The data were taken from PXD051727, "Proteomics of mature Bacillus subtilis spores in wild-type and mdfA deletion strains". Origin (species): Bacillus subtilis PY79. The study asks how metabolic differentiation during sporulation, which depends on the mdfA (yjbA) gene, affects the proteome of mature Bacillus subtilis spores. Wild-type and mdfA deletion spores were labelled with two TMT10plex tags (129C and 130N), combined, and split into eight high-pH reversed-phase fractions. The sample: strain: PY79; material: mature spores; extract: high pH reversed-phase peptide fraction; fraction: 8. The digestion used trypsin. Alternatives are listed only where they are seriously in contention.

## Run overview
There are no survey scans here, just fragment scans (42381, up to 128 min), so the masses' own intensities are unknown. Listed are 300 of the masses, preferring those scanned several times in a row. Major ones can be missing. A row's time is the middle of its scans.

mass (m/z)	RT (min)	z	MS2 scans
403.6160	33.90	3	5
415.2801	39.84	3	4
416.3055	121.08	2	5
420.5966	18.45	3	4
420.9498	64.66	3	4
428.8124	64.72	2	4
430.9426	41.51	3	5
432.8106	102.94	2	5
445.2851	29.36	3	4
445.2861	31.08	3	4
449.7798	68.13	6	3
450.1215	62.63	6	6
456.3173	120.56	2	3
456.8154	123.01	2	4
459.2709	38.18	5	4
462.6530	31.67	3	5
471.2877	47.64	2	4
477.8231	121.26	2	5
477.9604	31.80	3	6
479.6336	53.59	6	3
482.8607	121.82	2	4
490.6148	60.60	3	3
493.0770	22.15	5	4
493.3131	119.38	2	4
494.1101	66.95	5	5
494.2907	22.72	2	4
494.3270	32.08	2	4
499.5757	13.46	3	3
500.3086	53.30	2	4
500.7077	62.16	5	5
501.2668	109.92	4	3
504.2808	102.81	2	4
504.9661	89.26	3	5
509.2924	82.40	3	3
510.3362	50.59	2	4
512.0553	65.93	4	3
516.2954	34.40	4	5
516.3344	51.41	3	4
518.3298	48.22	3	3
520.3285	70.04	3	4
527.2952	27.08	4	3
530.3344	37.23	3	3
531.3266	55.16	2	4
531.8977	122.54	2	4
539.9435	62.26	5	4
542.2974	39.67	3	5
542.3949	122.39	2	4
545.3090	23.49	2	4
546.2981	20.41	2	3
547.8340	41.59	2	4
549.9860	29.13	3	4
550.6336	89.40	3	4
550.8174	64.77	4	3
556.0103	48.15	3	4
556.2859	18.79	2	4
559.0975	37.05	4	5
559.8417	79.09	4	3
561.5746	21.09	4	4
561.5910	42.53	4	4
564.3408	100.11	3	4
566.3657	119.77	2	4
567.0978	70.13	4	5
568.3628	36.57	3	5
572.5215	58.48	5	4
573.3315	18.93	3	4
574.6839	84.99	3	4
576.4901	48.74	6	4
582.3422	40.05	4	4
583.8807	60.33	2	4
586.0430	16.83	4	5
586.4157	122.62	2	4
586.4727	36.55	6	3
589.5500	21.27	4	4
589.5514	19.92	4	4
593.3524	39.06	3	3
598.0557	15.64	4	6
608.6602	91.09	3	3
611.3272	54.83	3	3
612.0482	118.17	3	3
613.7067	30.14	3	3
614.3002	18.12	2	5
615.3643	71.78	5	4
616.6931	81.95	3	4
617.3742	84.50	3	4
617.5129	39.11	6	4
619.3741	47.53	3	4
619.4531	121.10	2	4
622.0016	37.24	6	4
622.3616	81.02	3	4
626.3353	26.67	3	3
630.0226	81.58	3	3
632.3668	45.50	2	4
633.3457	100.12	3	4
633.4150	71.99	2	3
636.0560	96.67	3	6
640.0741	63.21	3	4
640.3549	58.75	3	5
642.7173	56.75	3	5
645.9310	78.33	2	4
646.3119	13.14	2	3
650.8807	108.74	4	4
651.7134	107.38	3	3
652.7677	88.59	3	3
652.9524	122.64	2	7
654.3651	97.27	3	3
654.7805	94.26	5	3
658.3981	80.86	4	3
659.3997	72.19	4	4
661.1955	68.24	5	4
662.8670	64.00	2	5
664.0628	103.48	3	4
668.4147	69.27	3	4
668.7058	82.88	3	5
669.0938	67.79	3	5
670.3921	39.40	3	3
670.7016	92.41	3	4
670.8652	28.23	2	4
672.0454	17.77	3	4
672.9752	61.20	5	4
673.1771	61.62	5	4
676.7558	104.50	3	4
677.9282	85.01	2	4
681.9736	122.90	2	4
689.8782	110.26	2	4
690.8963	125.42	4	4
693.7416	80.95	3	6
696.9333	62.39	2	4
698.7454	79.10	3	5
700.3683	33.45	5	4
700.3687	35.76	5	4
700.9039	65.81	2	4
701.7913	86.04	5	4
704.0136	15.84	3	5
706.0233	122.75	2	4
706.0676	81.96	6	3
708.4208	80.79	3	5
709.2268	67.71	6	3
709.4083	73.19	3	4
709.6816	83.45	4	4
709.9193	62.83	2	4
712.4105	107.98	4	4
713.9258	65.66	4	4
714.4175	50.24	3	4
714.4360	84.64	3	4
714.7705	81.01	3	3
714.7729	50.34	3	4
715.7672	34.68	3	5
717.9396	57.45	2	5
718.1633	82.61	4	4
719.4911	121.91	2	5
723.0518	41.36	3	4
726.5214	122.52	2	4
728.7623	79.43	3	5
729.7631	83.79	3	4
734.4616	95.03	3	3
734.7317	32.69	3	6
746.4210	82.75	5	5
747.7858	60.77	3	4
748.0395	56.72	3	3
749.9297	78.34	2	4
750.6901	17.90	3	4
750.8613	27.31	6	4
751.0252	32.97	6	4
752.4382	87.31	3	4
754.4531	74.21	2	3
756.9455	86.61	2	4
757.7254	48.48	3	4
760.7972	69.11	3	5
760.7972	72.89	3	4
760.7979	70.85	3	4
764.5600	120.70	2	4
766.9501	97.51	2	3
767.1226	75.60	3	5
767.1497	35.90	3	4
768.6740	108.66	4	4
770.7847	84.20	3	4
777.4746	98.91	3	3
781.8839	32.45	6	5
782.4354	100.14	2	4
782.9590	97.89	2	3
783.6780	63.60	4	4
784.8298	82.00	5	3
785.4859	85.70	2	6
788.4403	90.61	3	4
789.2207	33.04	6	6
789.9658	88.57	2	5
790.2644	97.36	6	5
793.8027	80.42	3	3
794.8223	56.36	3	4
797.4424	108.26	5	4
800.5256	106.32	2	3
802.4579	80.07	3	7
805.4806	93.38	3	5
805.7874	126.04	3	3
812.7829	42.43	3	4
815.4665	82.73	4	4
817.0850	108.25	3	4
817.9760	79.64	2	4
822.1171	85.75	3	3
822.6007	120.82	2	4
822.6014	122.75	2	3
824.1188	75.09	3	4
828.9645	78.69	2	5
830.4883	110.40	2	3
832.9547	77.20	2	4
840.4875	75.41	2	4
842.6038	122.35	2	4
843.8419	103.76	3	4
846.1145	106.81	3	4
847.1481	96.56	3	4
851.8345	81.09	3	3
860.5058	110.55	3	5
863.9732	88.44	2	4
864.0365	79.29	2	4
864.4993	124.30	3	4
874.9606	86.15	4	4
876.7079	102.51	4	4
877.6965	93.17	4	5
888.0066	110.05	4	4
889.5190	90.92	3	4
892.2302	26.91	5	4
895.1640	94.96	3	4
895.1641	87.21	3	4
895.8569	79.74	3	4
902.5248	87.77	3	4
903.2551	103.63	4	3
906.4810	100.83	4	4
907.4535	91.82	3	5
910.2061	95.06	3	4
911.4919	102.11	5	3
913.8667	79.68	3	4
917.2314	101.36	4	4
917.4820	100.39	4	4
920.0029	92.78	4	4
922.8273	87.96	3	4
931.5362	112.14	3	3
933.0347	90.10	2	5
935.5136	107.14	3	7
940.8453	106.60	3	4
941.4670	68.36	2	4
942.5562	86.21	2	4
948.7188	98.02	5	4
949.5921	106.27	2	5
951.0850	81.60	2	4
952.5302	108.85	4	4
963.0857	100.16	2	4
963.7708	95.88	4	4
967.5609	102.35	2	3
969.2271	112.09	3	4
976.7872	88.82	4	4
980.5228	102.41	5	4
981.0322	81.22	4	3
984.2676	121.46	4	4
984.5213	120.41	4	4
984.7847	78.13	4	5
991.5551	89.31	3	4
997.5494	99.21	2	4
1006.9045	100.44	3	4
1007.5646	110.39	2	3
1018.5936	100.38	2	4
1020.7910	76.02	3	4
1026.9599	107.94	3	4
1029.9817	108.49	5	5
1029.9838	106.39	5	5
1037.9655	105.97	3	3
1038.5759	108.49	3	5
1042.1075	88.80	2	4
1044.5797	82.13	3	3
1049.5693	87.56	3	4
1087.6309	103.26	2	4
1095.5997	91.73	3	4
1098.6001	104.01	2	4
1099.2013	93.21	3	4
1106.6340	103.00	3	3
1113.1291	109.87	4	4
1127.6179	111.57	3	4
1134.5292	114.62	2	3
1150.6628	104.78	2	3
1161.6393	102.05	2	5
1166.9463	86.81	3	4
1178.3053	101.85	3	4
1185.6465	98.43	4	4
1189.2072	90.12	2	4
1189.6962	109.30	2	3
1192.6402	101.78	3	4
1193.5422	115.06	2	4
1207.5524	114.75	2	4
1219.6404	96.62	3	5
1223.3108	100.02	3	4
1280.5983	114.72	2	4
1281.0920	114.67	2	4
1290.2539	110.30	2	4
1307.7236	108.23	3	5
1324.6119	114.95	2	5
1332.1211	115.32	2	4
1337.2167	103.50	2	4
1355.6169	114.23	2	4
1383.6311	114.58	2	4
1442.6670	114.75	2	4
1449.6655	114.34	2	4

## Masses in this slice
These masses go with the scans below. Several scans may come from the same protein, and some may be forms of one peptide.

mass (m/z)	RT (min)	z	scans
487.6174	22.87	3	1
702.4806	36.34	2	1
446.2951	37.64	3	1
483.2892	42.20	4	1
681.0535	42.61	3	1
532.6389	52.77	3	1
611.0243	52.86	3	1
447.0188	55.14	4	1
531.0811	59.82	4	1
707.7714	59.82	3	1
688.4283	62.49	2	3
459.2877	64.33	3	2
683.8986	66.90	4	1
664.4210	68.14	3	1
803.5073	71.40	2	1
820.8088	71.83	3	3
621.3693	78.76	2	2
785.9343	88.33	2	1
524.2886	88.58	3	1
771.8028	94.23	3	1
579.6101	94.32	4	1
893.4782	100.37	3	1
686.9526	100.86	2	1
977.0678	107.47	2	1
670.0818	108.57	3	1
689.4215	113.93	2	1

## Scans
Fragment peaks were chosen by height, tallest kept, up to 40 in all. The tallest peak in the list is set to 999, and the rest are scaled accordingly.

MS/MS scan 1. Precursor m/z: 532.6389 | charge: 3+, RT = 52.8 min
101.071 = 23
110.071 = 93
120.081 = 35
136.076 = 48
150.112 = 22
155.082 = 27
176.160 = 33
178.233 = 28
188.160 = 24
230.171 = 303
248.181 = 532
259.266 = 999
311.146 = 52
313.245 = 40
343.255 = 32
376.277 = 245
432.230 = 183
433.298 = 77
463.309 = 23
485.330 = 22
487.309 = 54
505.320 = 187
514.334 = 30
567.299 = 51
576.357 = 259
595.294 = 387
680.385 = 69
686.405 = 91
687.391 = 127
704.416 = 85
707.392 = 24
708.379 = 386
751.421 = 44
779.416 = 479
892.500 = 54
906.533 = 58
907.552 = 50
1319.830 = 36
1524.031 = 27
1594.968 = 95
Assignment: [TMT6plex]-SDYIALQAEK[TMT6plex] (0.99)
Ion assignments: y(1) (376.28) | y(2) (505.32) | y(3) (576.36) | y(4) (704.42) | b(2) (432.23) | b(3) (595.29) | b(4) (708.38) | b(5) (779.42) | b(6) (892.50) | y(2)-H2O (487.31) | y(4)-H2O (686.41) | y(4)-NH3 (687.39) | a(3) (567.30) | a(4) (680.39) | a(5) (751.42) | imm(Q) (101.07) | imm(Y) (136.08) | cleaved tag (230.17)

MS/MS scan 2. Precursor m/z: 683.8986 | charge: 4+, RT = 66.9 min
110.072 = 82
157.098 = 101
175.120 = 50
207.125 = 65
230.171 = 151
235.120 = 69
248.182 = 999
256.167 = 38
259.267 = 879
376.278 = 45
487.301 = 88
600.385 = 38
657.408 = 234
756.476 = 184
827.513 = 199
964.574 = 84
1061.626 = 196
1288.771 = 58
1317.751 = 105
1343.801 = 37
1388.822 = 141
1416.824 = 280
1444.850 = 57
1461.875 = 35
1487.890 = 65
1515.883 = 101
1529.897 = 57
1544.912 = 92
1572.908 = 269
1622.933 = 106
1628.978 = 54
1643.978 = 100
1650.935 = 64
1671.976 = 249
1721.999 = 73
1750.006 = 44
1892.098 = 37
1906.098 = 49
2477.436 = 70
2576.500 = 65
Assignment: [TMT6plex]-NRIVTGSSPVTTQVPHAVGIALAGR picked at isotope +2 (0.85)
Ion assignments: y(1) (175.12) | y(5) (487.30) | y(6) (600.39) | y(7) (657.41) | y(8) (756.48) | y(9) (827.51) | y(10) (964.57) | y(11) (1061.63) | int ALA (256.17) | imm(H) (110.07) | cleaved tag (230.17)

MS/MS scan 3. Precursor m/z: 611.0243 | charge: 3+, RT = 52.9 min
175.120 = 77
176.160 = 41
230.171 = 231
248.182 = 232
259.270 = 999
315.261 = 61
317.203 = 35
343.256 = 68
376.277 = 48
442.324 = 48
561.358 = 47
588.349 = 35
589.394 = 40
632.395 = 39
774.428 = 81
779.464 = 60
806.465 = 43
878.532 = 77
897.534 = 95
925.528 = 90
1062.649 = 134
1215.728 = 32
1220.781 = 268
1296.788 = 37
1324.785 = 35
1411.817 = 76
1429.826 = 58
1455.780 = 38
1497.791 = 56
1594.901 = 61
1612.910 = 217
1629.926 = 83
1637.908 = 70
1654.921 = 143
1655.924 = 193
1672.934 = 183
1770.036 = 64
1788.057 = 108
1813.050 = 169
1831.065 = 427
Assignment: no peptide assigned

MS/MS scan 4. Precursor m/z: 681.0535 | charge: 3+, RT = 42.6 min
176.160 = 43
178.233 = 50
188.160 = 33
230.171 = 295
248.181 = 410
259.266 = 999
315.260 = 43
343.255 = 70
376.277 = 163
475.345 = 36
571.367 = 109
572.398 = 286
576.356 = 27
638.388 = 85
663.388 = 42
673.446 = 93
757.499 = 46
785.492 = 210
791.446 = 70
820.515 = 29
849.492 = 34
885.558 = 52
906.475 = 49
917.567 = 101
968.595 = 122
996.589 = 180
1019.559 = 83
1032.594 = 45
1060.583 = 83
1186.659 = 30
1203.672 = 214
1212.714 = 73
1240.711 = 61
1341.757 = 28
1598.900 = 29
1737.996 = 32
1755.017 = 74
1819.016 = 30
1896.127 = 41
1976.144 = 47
Assignment: [TMT6plex]-M[Oxidation]K[TMT6plex]DM[Oxidation]QPFTPVK[TMT6plex] (0.99)
Ion assignments: y(1) (376.28) | y(2) (475.35) | y(3) (572.40) | y(4) (673.45) | y(5) (820.52) | y(6) (917.57) | b(3) (849.49) | b(3)-CH4SO (785.49) | b(5)-CH4SO (1060.58) | cleaved tag (230.17)

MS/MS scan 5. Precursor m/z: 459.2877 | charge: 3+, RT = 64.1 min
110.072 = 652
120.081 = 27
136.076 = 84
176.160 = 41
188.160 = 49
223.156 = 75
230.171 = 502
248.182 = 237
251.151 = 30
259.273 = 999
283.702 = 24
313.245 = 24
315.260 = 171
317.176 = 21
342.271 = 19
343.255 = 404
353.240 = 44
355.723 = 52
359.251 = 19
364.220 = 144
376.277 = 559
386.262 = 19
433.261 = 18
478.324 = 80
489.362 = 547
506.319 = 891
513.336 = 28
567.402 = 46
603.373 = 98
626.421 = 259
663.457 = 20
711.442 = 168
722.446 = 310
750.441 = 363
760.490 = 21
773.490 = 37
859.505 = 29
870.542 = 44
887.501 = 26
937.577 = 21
Assignment: [TMT6plex]-IYPFHIK[TMT6plex] (0.99)
Ion assignments: y(1) (376.28) | y(2) (489.36) | y(3) (626.42) | y(4) (773.49) | y(5) (870.54) | b(1) (343.26) | b(2) (506.32) | b(3) (603.37) | b(4) (750.44) | b(5) (887.50) | y(1)-NH3 (359.25) | a(1) (315.26) | a(2) (478.32) | a(4) (722.45) | a(5) (859.51) | int HI-CO (223.16) | int HI (251.15) | imm(H) (110.07) | imm(F) (120.08) | imm(Y) (136.08) | cleaved tag (230.17)

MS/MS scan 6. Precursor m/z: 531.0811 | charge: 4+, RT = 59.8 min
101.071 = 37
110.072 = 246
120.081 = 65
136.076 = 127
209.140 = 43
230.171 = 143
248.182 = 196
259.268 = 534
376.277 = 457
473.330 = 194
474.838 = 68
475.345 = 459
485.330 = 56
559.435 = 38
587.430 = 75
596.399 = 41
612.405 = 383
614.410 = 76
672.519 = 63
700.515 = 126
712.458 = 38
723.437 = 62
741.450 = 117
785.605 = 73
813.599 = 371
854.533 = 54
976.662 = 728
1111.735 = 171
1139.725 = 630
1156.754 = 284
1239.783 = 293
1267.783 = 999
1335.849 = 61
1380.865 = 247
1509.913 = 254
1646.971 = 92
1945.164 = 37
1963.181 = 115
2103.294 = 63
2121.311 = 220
Assignment: [TMT6plex]-K[TMT6plex]IIYYQLEHVK[TMT6plex] (0.99)
Ion assignments: y(1) (376.28) | y(2) (475.35) | y(3) (612.41) | y(4) (741.45) | y(5) (854.53) | b(1) (587.43) | b(2) (700.52) | b(3) (813.60) | b(4) (976.66) | b(5) (1139.73) | b(6) (1267.78) | b(7) (1380.87) | b(8) (1509.91) | b(9) (1646.97) | y(4)-H2O (723.44) | a(1) (559.44) | a(2) (672.52) | a(3) (785.61) | a(5) (1111.74) | a(6) (1239.78) | parent (2121.31) | imm(Q) (101.07) | imm(H) (110.07) | imm(Y) (136.08) | cleaved tag (230.17)

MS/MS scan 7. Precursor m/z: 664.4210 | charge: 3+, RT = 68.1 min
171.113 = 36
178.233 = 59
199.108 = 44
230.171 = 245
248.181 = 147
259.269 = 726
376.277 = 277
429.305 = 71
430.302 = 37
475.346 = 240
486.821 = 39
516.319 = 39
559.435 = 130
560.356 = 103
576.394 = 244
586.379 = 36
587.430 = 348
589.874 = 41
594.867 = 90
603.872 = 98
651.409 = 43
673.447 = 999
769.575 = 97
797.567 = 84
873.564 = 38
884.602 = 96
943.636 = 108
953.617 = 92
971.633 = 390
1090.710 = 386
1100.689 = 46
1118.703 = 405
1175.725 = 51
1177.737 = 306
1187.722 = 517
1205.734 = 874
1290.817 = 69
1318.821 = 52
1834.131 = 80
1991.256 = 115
Assignment: [TMT6plex]-K[TMT6plex]PISSFSIPTVK[TMT6plex] (0.99)
Ion assignments: y(1) (376.28) | y(2) (475.35) | y(3) (576.39) | y(4) (673.45) | y(6) (873.56) | b(1) (587.43) | b(3) (797.57) | b(4) (884.60) | b(5) (971.63) | b(6) (1118.70) | b(7) (1205.73) | b(8) (1318.82) | b(5)-H2O (953.62) | b(6)-H2O (1100.69) | b(7)-H2O (1187.72) | a(1) (559.44) | a(3) (769.58) | a(5) (943.64) | a(6) (1090.71) | a(7) (1177.74) | a(8) (1290.82) | parent (1991.26) | int PT-CO (171.11) | int PT (199.11) | cleaved tag (230.17)

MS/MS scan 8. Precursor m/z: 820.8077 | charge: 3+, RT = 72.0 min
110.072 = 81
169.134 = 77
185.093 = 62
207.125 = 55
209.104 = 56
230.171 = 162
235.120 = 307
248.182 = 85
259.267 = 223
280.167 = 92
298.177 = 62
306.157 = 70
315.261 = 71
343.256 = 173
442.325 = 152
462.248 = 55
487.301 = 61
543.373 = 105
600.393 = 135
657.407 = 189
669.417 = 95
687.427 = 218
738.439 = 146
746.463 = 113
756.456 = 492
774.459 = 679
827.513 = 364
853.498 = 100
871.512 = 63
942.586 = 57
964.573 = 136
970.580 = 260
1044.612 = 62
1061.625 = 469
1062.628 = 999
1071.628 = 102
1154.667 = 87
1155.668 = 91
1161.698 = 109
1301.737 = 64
Assignment: [TMT6plex]-IVTGSSPVTTQVPHAVGIALAGR (0.99)
Ion assignments: y(5) (487.30) | y(7) (657.41) | y(9) (827.51) | y(10) (964.57) | y(11) (1061.63) | b(1) (343.26) | b(2) (442.33) | b(3) (543.37) | b(4) (600.39) | b(5) (687.43) | b(6) (774.46) | b(7) (871.51) | b(8) (970.58) | b(9) (1071.63) | b(5)-H2O (669.42) | b(6)-H2O (756.46) | b(7)-H2O (853.50) | b(10)-H2O (1154.67) | a(1) (315.26) | a(6) (746.46) | a(8) (942.59) | int SP (185.09) | int PH-CO (207.13) | int HA (209.10) | int PH (235.12) | int PVT-H2O (280.17) | int PVT (298.18) | int PHA (306.16) | int QVPH (462.25) | imm(H) (110.07) | cleaved tag (230.17) | b(10)-H2O M+1 (1155.67)

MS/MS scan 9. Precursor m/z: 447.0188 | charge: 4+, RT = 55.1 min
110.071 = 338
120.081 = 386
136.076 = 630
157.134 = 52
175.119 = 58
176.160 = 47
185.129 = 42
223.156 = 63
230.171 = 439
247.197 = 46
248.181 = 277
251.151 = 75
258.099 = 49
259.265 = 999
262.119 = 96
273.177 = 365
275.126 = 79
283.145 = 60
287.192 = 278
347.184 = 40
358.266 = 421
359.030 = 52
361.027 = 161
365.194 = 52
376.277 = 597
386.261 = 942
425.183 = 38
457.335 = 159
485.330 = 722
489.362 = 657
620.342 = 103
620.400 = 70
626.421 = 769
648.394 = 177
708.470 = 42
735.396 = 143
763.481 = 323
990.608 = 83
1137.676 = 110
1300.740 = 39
Assignment: [TMT6plex]-GVVYFNIHHIK[TMT6plex] (0.99)
Ion assignments: y(1) (376.28) | y(2) (489.36) | y(3) (626.42) | y(4) (763.48) | y(6) (990.61) | y(7) (1137.68) | y(8) (1300.74) | b(1) (287.19) | b(2) (386.26) | b(3) (485.33) | b(4) (648.39) | a(2) (358.27) | a(3) (457.34) | a(4) (620.40) | int IH-CO (223.16) | int IH (251.15) | int FN (262.12) | int HH (275.13) | int NIH (365.19) | int YFN (425.18) | imm(H) (110.07) | imm(F) (120.08) | imm(Y) (136.08) | cleaved tag (230.17)

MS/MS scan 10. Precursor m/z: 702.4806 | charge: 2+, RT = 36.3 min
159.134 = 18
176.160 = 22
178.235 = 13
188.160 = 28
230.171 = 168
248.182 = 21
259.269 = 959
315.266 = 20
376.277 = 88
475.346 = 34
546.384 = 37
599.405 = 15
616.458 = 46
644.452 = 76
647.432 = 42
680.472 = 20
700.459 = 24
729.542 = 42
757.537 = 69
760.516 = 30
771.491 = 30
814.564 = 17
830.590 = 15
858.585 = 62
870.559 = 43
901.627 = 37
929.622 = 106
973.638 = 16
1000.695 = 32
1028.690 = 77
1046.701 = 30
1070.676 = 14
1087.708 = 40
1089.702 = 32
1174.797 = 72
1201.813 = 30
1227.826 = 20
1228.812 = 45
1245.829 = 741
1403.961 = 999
Assignment: [TMT6plex]-GK[TMT6plex]LTAVK[TMT6plex] (0.99)
Ion assignments: y(1) (376.28) | y(2) (475.35) | y(3) (546.38) | y(4) (647.43) | y(5) (760.52) | b(2) (644.45) | b(3) (757.54) | b(4) (858.59) | b(5) (929.62) | b(6) (1028.69) | a(2) (616.46) | a(3) (729.54) | a(4) (830.59) | a(5) (901.63) | a(6) (1000.70) | parent (1403.96) | cleaved tag (230.17)

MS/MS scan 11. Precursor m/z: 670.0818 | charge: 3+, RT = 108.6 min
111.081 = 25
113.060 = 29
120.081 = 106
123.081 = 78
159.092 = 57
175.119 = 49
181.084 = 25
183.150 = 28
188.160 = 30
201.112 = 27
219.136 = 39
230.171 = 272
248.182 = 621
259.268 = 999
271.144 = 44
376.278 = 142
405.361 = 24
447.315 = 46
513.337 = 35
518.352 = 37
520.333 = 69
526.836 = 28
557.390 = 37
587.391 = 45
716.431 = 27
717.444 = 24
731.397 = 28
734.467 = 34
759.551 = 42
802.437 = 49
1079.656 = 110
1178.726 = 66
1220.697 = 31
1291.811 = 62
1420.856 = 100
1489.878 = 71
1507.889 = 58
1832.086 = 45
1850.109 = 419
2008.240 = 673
Assignment: [TMT6plex]-SK[TMT6plex]IYEVLESLVIR picked at isotope +1 (0.45); else [TMT6plex]-SK[TMT6plex]IYEVLESLVLR picked at isotope +1 (0.45)
Ion assignments (top candidate): y(1) (175.12) | y(5) (587.39) | y(6) (716.43) | y(10) (1220.70) | b(5) (1079.66) | b(6) (1178.73) | b(7) (1291.81) | b(8) (1420.86) | b(9) (1507.89) | b(9)-H2O (1489.88) | a(3) (759.55) | cleaved tag (230.17)

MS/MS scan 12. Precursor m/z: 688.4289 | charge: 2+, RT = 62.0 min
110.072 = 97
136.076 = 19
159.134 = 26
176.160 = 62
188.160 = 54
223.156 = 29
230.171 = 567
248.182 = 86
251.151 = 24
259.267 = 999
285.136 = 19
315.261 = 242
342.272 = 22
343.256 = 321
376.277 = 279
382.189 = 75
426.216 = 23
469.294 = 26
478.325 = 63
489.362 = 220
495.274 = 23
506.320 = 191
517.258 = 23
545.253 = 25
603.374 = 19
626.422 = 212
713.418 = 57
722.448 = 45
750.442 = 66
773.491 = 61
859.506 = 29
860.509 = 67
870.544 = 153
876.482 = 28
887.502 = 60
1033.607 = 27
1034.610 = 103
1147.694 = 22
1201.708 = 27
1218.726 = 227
Same neutral mass as scan 5, in a different charge state, but 2 min earlier. Shared peaks include that scan's b(3), b(4), b(5), y(1), y(2), y(3), y(4) and y(5).
Assignment: [TMT6plex]-IYPFHIK[TMT6plex] (0.99)
Ion assignments: y(1) (376.28) | y(2) (489.36) | y(3) (626.42) | y(4) (773.49) | y(5) (870.54) | y(6) (1033.61) | b(1) (343.26) | b(2) (506.32) | b(3) (603.37) | b(4) (750.44) | b(5) (887.50) | a(1) (315.26) | a(2) (478.33) | a(4) (722.45) | a(5) (859.51) | int HI-CO (223.16) | int HI (251.15) | int FH (285.14) | int PFH (382.19) | int PFHI (495.27) | int YPFH (545.25) | imm(H) (110.07) | imm(Y) (136.08) | cleaved tag (230.17)

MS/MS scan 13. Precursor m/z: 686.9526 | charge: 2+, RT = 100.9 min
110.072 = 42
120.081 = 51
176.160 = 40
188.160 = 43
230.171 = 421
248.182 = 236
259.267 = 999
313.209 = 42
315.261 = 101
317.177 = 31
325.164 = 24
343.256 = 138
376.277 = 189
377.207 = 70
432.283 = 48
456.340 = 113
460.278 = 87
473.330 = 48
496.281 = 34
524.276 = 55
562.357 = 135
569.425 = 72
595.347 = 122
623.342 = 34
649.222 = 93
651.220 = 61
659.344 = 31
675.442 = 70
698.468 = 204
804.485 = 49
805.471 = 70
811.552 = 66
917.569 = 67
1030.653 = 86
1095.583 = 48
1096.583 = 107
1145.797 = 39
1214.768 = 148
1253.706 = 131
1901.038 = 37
Assignment: [TMT6plex]-ILLEIWK[TMT6plex] (0.99)
Ion assignments: y(1) (376.28) | y(2) (562.36) | y(3) (675.44) | y(4) (804.49) | y(5) (917.57) | y(6) (1030.65) | b(1) (343.26) | b(2) (456.34) | b(3) (569.43) | b(4) (698.47) | b(5) (811.55) | a(1) (315.26) | cleaved tag (230.17)

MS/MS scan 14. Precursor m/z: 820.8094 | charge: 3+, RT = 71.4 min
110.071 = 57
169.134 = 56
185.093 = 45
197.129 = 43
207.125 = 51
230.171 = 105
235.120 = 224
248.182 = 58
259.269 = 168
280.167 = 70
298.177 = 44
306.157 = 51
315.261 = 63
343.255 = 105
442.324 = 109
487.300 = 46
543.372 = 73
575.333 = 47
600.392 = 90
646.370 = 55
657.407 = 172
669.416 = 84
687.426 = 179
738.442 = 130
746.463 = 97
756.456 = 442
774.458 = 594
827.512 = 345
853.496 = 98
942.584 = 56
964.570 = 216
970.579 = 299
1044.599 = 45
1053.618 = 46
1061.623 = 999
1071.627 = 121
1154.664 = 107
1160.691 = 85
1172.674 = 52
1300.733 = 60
Same precursor as scan 8. Shared peaks include that scan's b(6), b(8), b(9), y(5), y(7), y(9), y(10) and y(11).
Assignment: [TMT6plex]-IVTGSSPVTTQVPHAVGIALAGR (0.99)
Ion assignments: y(5) (487.30) | y(7) (657.41) | y(9) (827.51) | y(10) (964.57) | y(11) (1061.62) | y(12) (1160.69) | b(1) (343.26) | b(2) (442.32) | b(3) (543.37) | b(4) (600.39) | b(5) (687.43) | b(6) (774.46) | b(8) (970.58) | b(9) (1071.63) | b(10) (1172.67) | b(11) (1300.73) | y(11)-NH3 (1044.60) | b(5)-H2O (669.42) | b(7)-H2O (853.50) | b(9)-H2O (1053.62) | b(10)-H2O (1154.66) | a(1) (315.26) | a(6) (746.46) | a(8) (942.58) | int PV-CO (169.13) | int SP (185.09) | int PV (197.13) | int PH-CO (207.13) | int PH (235.12) | int PVT-H2O (280.17) | int PVT (298.18) | int PHA (306.16) | int PHAVGI (575.33) | imm(H) (110.07) | cleaved tag (230.17)

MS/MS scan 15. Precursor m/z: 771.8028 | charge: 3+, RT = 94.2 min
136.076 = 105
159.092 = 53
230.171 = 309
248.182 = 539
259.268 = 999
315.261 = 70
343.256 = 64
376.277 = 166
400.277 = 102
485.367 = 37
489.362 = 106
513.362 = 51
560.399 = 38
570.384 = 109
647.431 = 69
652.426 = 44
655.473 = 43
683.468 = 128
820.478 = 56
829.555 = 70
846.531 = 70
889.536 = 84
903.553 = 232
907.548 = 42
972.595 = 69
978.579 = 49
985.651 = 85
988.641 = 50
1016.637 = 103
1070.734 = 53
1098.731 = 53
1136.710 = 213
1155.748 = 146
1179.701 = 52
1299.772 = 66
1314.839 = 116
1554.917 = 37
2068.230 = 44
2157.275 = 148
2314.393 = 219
Assignment: [TMT6plex]-LK[TMT6plex]EVGLGWPDLSALK[TMT6plex] (0.90)
Ion assignments: y(1) (376.28) | y(2) (489.36) | y(3) (560.40) | y(4) (647.43) | y(7) (972.60) | b(1) (343.26) | b(3) (829.56) | b(5) (985.65) | b(6) (1098.73) | b(7) (1155.75) | a(1) (315.26) | a(6) (1070.73) | imm(W) (159.09) | cleaved tag (230.17)

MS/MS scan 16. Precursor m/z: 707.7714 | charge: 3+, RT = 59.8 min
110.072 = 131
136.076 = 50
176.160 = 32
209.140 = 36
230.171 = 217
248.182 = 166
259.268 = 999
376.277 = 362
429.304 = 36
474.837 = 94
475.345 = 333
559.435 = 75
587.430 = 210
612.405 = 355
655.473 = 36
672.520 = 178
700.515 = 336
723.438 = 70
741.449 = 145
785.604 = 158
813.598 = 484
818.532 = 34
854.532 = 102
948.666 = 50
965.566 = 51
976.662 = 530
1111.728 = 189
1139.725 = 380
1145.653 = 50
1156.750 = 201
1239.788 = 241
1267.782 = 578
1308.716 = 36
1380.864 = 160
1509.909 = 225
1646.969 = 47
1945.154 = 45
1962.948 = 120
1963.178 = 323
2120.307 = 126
Same neutral mass as scan 6, in a different charge state and at about the same time. Shared peaks include scan 6's b(7), b(8), b(9), y(1), y(2), y(3), y(4) and y(5).
Assignment: [TMT6plex]-K[TMT6plex]IIYYQLEHVK[TMT6plex] (0.99)
Ion assignments: y(1) (376.28) | y(2) (475.35) | y(3) (612.41) | y(4) (741.45) | y(5) (854.53) | y(7) (1145.65) | y(8) (1308.72) | b(1) (587.43) | b(2) (700.52) | b(3) (813.60) | b(4) (976.66) | b(5) (1139.73) | b(6) (1267.78) | b(7) (1380.86) | b(8) (1509.91) | b(9) (1646.97) | y(4)-H2O (723.44) | y(6)-NH3 (965.57) | a(1) (559.44) | a(2) (672.52) | a(3) (785.60) | a(4) (948.67) | a(5) (1111.73) | a(6) (1239.79) | imm(H) (110.07) | imm(Y) (136.08) | cleaved tag (230.17)

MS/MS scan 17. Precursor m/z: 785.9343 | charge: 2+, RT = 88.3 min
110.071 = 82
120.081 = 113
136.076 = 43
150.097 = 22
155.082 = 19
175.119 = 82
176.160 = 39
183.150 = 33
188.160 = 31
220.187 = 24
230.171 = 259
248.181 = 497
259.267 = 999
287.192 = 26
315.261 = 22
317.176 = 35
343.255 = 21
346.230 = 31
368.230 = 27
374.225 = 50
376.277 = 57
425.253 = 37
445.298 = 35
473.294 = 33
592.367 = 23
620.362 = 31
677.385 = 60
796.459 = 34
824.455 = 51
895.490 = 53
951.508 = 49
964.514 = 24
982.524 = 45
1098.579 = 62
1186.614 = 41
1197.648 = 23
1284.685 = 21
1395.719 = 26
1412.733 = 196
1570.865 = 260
Assignment: [TMT6plex]-GSVFGFASFGPIR (0.99)
Ion assignments: y(1) (175.12) | y(9) (951.51) | y(10) (1098.58) | y(11) (1197.65) | y(12) (1284.69) | b(1) (287.19) | b(2) (374.23) | b(3) (473.29) | b(4) (620.36) | b(5) (677.39) | b(6) (824.46) | b(7) (895.49) | b(8) (982.52) | b(10) (1186.61) | y(3)-NH3 (368.23) | y(4)-NH3 (425.25) | b(8)-H2O (964.51) | a(2) (346.23) | a(3) (445.30) | a(4) (592.37) | a(6) (796.46) | parent (1570.87) | imm(F) (120.08) | cleaved tag (230.17)

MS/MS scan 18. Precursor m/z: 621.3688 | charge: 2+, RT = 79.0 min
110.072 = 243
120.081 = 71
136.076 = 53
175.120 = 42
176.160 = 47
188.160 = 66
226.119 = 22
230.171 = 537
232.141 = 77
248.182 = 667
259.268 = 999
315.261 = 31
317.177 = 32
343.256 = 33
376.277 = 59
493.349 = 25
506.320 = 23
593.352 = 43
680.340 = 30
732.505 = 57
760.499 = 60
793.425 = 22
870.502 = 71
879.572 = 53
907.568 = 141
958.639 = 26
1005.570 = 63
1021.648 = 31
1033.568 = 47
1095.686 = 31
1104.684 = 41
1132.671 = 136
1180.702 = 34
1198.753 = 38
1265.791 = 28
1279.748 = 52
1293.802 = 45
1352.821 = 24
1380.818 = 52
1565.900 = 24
Assignment: not identified

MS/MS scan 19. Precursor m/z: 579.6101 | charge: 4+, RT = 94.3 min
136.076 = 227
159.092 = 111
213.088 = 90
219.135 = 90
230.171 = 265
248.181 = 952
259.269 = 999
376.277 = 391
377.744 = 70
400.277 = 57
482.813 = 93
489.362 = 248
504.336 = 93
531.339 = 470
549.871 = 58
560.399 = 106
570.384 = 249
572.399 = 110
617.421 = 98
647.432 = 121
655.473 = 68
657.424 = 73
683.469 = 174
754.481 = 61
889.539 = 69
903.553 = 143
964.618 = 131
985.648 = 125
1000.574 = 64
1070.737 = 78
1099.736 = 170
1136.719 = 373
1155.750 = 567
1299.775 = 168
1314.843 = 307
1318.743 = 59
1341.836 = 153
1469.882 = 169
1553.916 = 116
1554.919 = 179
Assignment: [TMT6plex]-LK[TMT6plex]EVGLGWPDLSALK[TMT6plex] picked at isotope +2 (0.99)
Ion assignments: y(1) (376.28) | y(2) (489.36) | y(3) (560.40) | y(4) (647.43) | b(5) (985.65) | b(6)²⁺ (549.87) | b(7) (1155.75) | b(8) (1341.84) | b(10) (1553.92) | imm(W) (159.09) | cleaved tag (230.17) | b(10) M+1 (1554.92)

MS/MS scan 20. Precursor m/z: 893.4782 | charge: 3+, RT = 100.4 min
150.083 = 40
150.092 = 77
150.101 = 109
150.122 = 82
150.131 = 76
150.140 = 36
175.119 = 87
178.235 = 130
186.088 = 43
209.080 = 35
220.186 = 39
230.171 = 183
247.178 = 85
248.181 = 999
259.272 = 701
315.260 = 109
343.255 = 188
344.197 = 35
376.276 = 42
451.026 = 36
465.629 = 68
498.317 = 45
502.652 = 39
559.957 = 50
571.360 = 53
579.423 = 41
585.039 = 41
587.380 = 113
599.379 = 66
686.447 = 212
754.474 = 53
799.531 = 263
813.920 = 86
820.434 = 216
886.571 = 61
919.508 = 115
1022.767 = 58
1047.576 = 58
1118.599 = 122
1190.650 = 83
Assignment: [TMT6plex]-IPFVISC[Carbamidomethyl]QGQEAAQVGAAFALDR picked at isotope +1 (0.90)
Ion assignments: y(1) (175.12) | y(8) (820.43) | y(9) (919.51) | y(11) (1118.60) | b(1) (343.26) | b(3) (587.38) | b(4) (686.45) | b(5) (799.53) | b(6) (886.57) | a(1) (315.26) | int PFV (344.20) | cleaved tag (230.17)

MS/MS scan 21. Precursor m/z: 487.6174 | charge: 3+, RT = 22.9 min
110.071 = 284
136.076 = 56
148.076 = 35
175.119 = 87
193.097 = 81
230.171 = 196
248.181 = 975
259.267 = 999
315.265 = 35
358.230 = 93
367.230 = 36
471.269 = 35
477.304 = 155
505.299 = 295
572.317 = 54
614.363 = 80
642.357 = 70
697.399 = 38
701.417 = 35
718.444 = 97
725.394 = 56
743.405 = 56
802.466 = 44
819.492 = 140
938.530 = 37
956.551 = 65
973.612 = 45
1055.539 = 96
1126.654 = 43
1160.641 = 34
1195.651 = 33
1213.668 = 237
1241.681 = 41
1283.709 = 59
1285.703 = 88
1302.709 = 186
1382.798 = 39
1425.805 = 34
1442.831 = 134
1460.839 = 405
Assignment: [TMT6plex]-QFK[TMT6plex]NFYR (0.30)
Ion assignments: y(1) (175.12) | y(5) (956.55) | b(1) (358.23) | b(2) (505.30) | a(2) (477.30) | parent (1460.84) | imm(Y) (136.08) | cleaved tag (230.17)

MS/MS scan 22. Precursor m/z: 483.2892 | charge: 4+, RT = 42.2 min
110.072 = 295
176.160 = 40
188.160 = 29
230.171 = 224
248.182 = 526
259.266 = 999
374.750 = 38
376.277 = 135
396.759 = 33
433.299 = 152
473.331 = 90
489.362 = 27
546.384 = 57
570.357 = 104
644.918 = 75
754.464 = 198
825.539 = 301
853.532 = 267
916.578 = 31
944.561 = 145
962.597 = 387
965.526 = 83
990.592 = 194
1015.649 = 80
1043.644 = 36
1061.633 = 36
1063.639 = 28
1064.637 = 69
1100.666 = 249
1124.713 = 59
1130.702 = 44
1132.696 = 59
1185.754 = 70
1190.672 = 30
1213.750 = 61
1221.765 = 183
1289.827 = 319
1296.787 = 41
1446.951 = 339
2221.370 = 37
Assignment: [TMT6plex]-GK[TMT6plex]WNVGLM[Oxidation]HGK[TMT6plex] (0.95)
Ion assignments: y(1) (376.28) | y(2) (433.30) | y(3) (570.36) | b(5) (1043.64) | b(6) (1100.67) | b(7) (1213.75) | b(8)-CH4SO (1296.79) | a(5) (1015.65) | a(7) (1185.75) | imm(H) (110.07) | cleaved tag (230.17)

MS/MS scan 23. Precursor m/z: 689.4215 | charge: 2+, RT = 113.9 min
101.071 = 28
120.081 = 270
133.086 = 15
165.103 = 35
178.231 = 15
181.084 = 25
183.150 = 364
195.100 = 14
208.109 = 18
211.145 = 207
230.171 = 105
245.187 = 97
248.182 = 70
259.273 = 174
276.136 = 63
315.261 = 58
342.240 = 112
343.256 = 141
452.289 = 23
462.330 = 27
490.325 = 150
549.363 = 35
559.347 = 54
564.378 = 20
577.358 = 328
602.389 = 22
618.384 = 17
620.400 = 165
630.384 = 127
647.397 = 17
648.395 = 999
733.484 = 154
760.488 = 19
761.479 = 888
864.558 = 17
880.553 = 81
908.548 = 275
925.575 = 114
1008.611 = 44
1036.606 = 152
Assignment: [TMT6plex]-LFSAIFQPLL (0.99)
Ion assignments: y(2) (245.19) | y(3) (342.24) | b(1) (343.26) | b(2) (490.33) | b(3) (577.36) | b(4) (648.40) | b(5) (761.48) | b(6) (908.55) | b(7) (1036.61) | y(4)-H2O (452.29) | b(3)-H2O (559.35) | b(4)-H2O (630.38) | a(1) (315.26) | a(2) (462.33) | a(3) (549.36) | a(4) (620.40) | a(5) (733.48) | a(6) (880.55) | a(7) (1008.61) | int PL-CO (183.15) | int PL (211.15) | int FQ (276.14) | imm(Q) (101.07) | imm(F) (120.08) | cleaved tag (230.17)

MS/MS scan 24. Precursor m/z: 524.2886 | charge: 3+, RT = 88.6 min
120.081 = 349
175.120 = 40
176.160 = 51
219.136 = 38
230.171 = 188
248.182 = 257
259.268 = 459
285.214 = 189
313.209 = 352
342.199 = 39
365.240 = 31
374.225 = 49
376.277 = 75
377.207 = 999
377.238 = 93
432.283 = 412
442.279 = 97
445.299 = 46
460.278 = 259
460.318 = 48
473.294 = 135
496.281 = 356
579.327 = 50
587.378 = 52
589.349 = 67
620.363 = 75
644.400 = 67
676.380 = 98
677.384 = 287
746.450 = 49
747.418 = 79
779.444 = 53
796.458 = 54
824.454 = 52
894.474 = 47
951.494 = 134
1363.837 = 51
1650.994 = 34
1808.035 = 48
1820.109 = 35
The same neutral mass as scan 17, at another charge and at about the same time. Recurring here: that scan's b(2), b(3), b(4), b(5), b(6) and y(1).
Assignment: [TMT6plex]-GSVFGFASFGPIR (0.99)
Ion assignments: y(1) (175.12) | y(4) (442.28) | y(5) (589.35) | y(6) (676.38) | y(7) (747.42) | b(2) (374.23) | b(3) (473.29) | b(4) (620.36) | b(5) (677.38) | b(6) (824.45) | a(3) (445.30) | a(6) (796.46) | imm(F) (120.08) | cleaved tag (230.17)

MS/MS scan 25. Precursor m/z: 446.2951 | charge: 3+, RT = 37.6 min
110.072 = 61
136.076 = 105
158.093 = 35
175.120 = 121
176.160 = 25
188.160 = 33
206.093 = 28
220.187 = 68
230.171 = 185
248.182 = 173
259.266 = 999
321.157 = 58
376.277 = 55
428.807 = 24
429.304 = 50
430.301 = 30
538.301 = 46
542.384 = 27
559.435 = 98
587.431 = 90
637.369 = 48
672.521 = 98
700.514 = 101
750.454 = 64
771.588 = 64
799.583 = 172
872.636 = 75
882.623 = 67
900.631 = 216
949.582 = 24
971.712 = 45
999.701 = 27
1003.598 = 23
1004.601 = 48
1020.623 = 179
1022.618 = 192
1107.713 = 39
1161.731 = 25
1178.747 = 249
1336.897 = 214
Assignment: [TMT6plex]-K[TMT6plex]IVTVYR (0.99)
Ion assignments: y(1) (175.12) | y(4) (538.30) | y(5) (637.37) | y(6) (750.45) | b(1) (587.43) | b(2) (700.51) | b(3) (799.58) | b(4) (900.63) | b(5) (999.70) | y(1)-NH3 (158.09) | y(2)-NH3 (321.16) | b(4)-H2O (882.62) | a(1) (559.44) | a(2) (672.52) | a(3) (771.59) | a(4) (872.64) | a(5) (971.71) | imm(Y) (136.08) | cleaved tag (230.17)

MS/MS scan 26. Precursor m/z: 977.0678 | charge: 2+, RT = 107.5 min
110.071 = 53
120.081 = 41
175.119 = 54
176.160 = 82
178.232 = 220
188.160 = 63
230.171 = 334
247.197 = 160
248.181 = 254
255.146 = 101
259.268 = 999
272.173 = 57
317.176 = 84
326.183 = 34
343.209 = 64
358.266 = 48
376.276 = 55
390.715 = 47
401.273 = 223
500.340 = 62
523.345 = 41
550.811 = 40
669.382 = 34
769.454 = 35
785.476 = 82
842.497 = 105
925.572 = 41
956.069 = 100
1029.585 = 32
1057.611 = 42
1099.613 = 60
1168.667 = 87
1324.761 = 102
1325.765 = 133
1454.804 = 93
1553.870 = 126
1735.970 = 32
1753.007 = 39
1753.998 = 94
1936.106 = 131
Assignment: unidentified

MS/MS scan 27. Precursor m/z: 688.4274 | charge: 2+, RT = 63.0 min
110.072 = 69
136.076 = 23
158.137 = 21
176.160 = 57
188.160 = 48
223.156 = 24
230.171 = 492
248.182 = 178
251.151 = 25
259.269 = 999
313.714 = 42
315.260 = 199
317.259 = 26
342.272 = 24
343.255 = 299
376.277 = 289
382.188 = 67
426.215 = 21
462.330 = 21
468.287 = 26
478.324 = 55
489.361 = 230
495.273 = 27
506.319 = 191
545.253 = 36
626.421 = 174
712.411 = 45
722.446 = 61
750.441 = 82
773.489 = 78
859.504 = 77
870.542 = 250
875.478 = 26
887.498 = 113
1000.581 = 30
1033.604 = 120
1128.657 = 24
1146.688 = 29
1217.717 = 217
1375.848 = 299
Same neutral mass as scan 5, in a different charge state. Shared peaks include that scan's b(2), b(4), b(5), y(1), y(2), y(3), y(4) and y(5).
Assignment: [TMT6plex]-IYPFHIK[TMT6plex] (0.99)
Ion assignments: y(1) (376.28) | y(2) (489.36) | y(3) (626.42) | y(4) (773.49) | y(5) (870.54) | y(6) (1033.60) | b(1) (343.26) | b(2) (506.32) | b(4) (750.44) | b(5) (887.50) | b(6) (1000.58) | a(1) (315.26) | a(2) (478.32) | a(4) (722.45) | a(5) (859.50) | parent (1375.85) | int HI-CO (223.16) | int HI (251.15) | int PFH (382.19) | int PFHI (495.27) | int YPFH (545.25) | imm(H) (110.07) | imm(Y) (136.08) | cleaved tag (230.17)

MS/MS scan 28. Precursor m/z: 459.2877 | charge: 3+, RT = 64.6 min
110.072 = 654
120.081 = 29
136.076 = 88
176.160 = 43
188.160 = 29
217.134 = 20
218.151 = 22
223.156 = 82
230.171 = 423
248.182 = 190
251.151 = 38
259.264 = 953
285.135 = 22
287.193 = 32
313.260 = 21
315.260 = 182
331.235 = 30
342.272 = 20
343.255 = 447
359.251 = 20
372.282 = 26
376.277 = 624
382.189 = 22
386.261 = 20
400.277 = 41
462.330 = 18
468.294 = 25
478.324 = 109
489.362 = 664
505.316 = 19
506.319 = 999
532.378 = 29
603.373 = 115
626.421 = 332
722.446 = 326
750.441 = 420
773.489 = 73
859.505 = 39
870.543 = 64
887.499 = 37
Same precursor as scan 5. Shared peaks include scan 5's b(3), b(4), b(5), y(1), y(2), y(3), y(4) and y(5).
Assignment: [TMT6plex]-IYPFHIK[TMT6plex] (0.99)
Ion assignments: y(1) (376.28) | y(2) (489.36) | y(3) (626.42) | y(4) (773.49) | y(5) (870.54) | b(1) (343.26) | b(2) (506.32) | b(3) (603.37) | b(4) (750.44) | b(5) (887.50) | y(1)-NH3 (359.25) | a(1) (315.26) | a(2) (478.32) | a(4) (722.45) | a(5) (859.51) | int HI-CO (223.16) | int HI (251.15) | int FH (285.14) | int PFH (382.19) | imm(H) (110.07) | imm(F) (120.08) | imm(Y) (136.08) | cleaved tag (230.17)

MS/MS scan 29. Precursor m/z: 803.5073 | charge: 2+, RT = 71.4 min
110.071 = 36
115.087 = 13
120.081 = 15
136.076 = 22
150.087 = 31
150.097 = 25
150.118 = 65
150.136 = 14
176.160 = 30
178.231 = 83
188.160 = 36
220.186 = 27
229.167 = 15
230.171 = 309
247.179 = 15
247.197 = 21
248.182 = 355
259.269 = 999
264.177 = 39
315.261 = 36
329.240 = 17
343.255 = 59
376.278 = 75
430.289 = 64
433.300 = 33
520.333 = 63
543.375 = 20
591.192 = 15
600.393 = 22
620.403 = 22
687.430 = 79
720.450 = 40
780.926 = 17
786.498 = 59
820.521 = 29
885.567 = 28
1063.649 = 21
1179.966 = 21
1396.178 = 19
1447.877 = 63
Assignment: [TMT6plex]-LSLGSVVTVSGK[TMT6plex] picked at isotope +1 (0.99)
Ion assignments: y(1) (376.28) | y(2) (433.30) | y(3) (520.33) | y(5) (720.45) | b(1) (343.26) | b(2) (430.29) | b(3) (543.38) | b(4) (600.39) | b(5) (687.43) | b(6) (786.50) | b(7) (885.57) | a(1) (315.26) | cleaved tag (230.17)

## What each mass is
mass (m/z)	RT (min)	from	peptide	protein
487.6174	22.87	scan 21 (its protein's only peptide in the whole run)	[TMT6plex]-QFK[TMT6plex]NFYR (only a guess)	YvrI (A0A0D1I6W1), if the peptide is right (rests on one peptide)
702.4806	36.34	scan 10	[TMT6plex]-GK[TMT6plex]LTAVK[TMT6plex]	cotB
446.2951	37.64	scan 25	[TMT6plex]-K[TMT6plex]IVTVYR	cotB
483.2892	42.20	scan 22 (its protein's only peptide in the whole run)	[TMT6plex]-GK[TMT6plex]WNVGLM[Oxidation]HGK[TMT6plex]	recG (rests on one peptide)
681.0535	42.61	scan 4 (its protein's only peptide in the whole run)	[TMT6plex]-M[Oxidation]K[TMT6plex]DM[Oxidation]QPFTPVK[TMT6plex]	cotJA (rests on one peptide)
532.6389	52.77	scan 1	[TMT6plex]-SDYIALQAEK[TMT6plex]	cotB
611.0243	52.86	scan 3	no label	-
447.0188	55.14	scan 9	[TMT6plex]-GVVYFNIHHIK[TMT6plex]	cotB
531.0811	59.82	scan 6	[TMT6plex]-K[TMT6plex]IIYYQLEHVK[TMT6plex]	cotB
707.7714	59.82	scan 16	[TMT6plex]-K[TMT6plex]IIYYQLEHVK[TMT6plex]	cotB
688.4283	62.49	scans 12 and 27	[TMT6plex]-IYPFHIK[TMT6plex]	cotB
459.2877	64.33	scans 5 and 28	[TMT6plex]-IYPFHIK[TMT6plex]	cotB
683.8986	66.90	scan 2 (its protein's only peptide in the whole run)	[TMT6plex]-NRIVTGSSPVTTQVPHAVGIALAGR picked at isotope +2	bfmBAA (rests on one peptide)
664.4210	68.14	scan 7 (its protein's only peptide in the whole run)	[TMT6plex]-K[TMT6plex]PISSFSIPTVK[TMT6plex]	yxkC (rests on one peptide)
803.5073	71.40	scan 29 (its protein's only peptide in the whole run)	[TMT6plex]-LSLGSVVTVSGK[TMT6plex] picked at isotope +1	recG (rests on one peptide)
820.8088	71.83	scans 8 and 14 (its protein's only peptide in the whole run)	[TMT6plex]-IVTGSSPVTTQVPHAVGIALAGR	bfmBAA (rests on one peptide)
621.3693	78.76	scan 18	no label	-
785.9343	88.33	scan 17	[TMT6plex]-GSVFGFASFGPIR	yuaI
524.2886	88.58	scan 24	[TMT6plex]-GSVFGFASFGPIR	yuaI
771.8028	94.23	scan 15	[TMT6plex]-LK[TMT6plex]EVGLGWPDLSALK[TMT6plex]	yuaI
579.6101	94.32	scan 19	[TMT6plex]-LK[TMT6plex]EVGLGWPDLSALK[TMT6plex] picked at isotope +2	yuaI
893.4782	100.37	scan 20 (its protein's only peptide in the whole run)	[TMT6plex]-IPFVISC[Carbamidomethyl]QGQEAAQVGAAFALDR picked at isotope +1	bfmBAA (rests on one peptide)
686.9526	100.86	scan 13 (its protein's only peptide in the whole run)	[TMT6plex]-ILLEIWK[TMT6plex]	yrhO (rests on one peptide)
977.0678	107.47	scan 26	no label	-
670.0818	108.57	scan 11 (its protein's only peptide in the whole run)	[TMT6plex]-SK[TMT6plex]IYEVLESLVIR picked at isotope +1 (I or L uncertain)	yrhO (rests on one peptide)
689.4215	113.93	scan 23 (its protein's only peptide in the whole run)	[TMT6plex]-LFSAIFQPLL	ywhC (rests on one peptide)

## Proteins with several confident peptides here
- Scans 1, 5, 6, 9, 10, 12, 16, 25, 27 and 28: 6 peptides of Spore coat protein B (cotB, P07789). These scans cover residues 26-32, 40-67, 133-143 and 213-219 of its 380 residues.
- Scans 2, 8, 14 and 20: 3 peptides of 2-oxoisovalerate dehydrogenase subunit alpha (bfmBAA, P37940). These scans cover residues 42-64 and 116-140 of its 330 residues.
- Scans 11 and 13: 2 peptides of Uncharacterized protein YrhO (yrhO, O05405). These scans cover residues 45-57 and 134-140 of its 275 residues.
- Scans 15, 17, 19 and 24: 2 peptides of Uncharacterized N-acetyltransferase YuaI (yuaI, O32075). These scans cover residues 64-76 and 154-168 of its 173 residues.
- Scans 22 and 29: 2 peptides of ATP-dependent DNA helicase RecG (recG, O34942). These scans cover residues 106-117 and 500-510 of its 682 residues.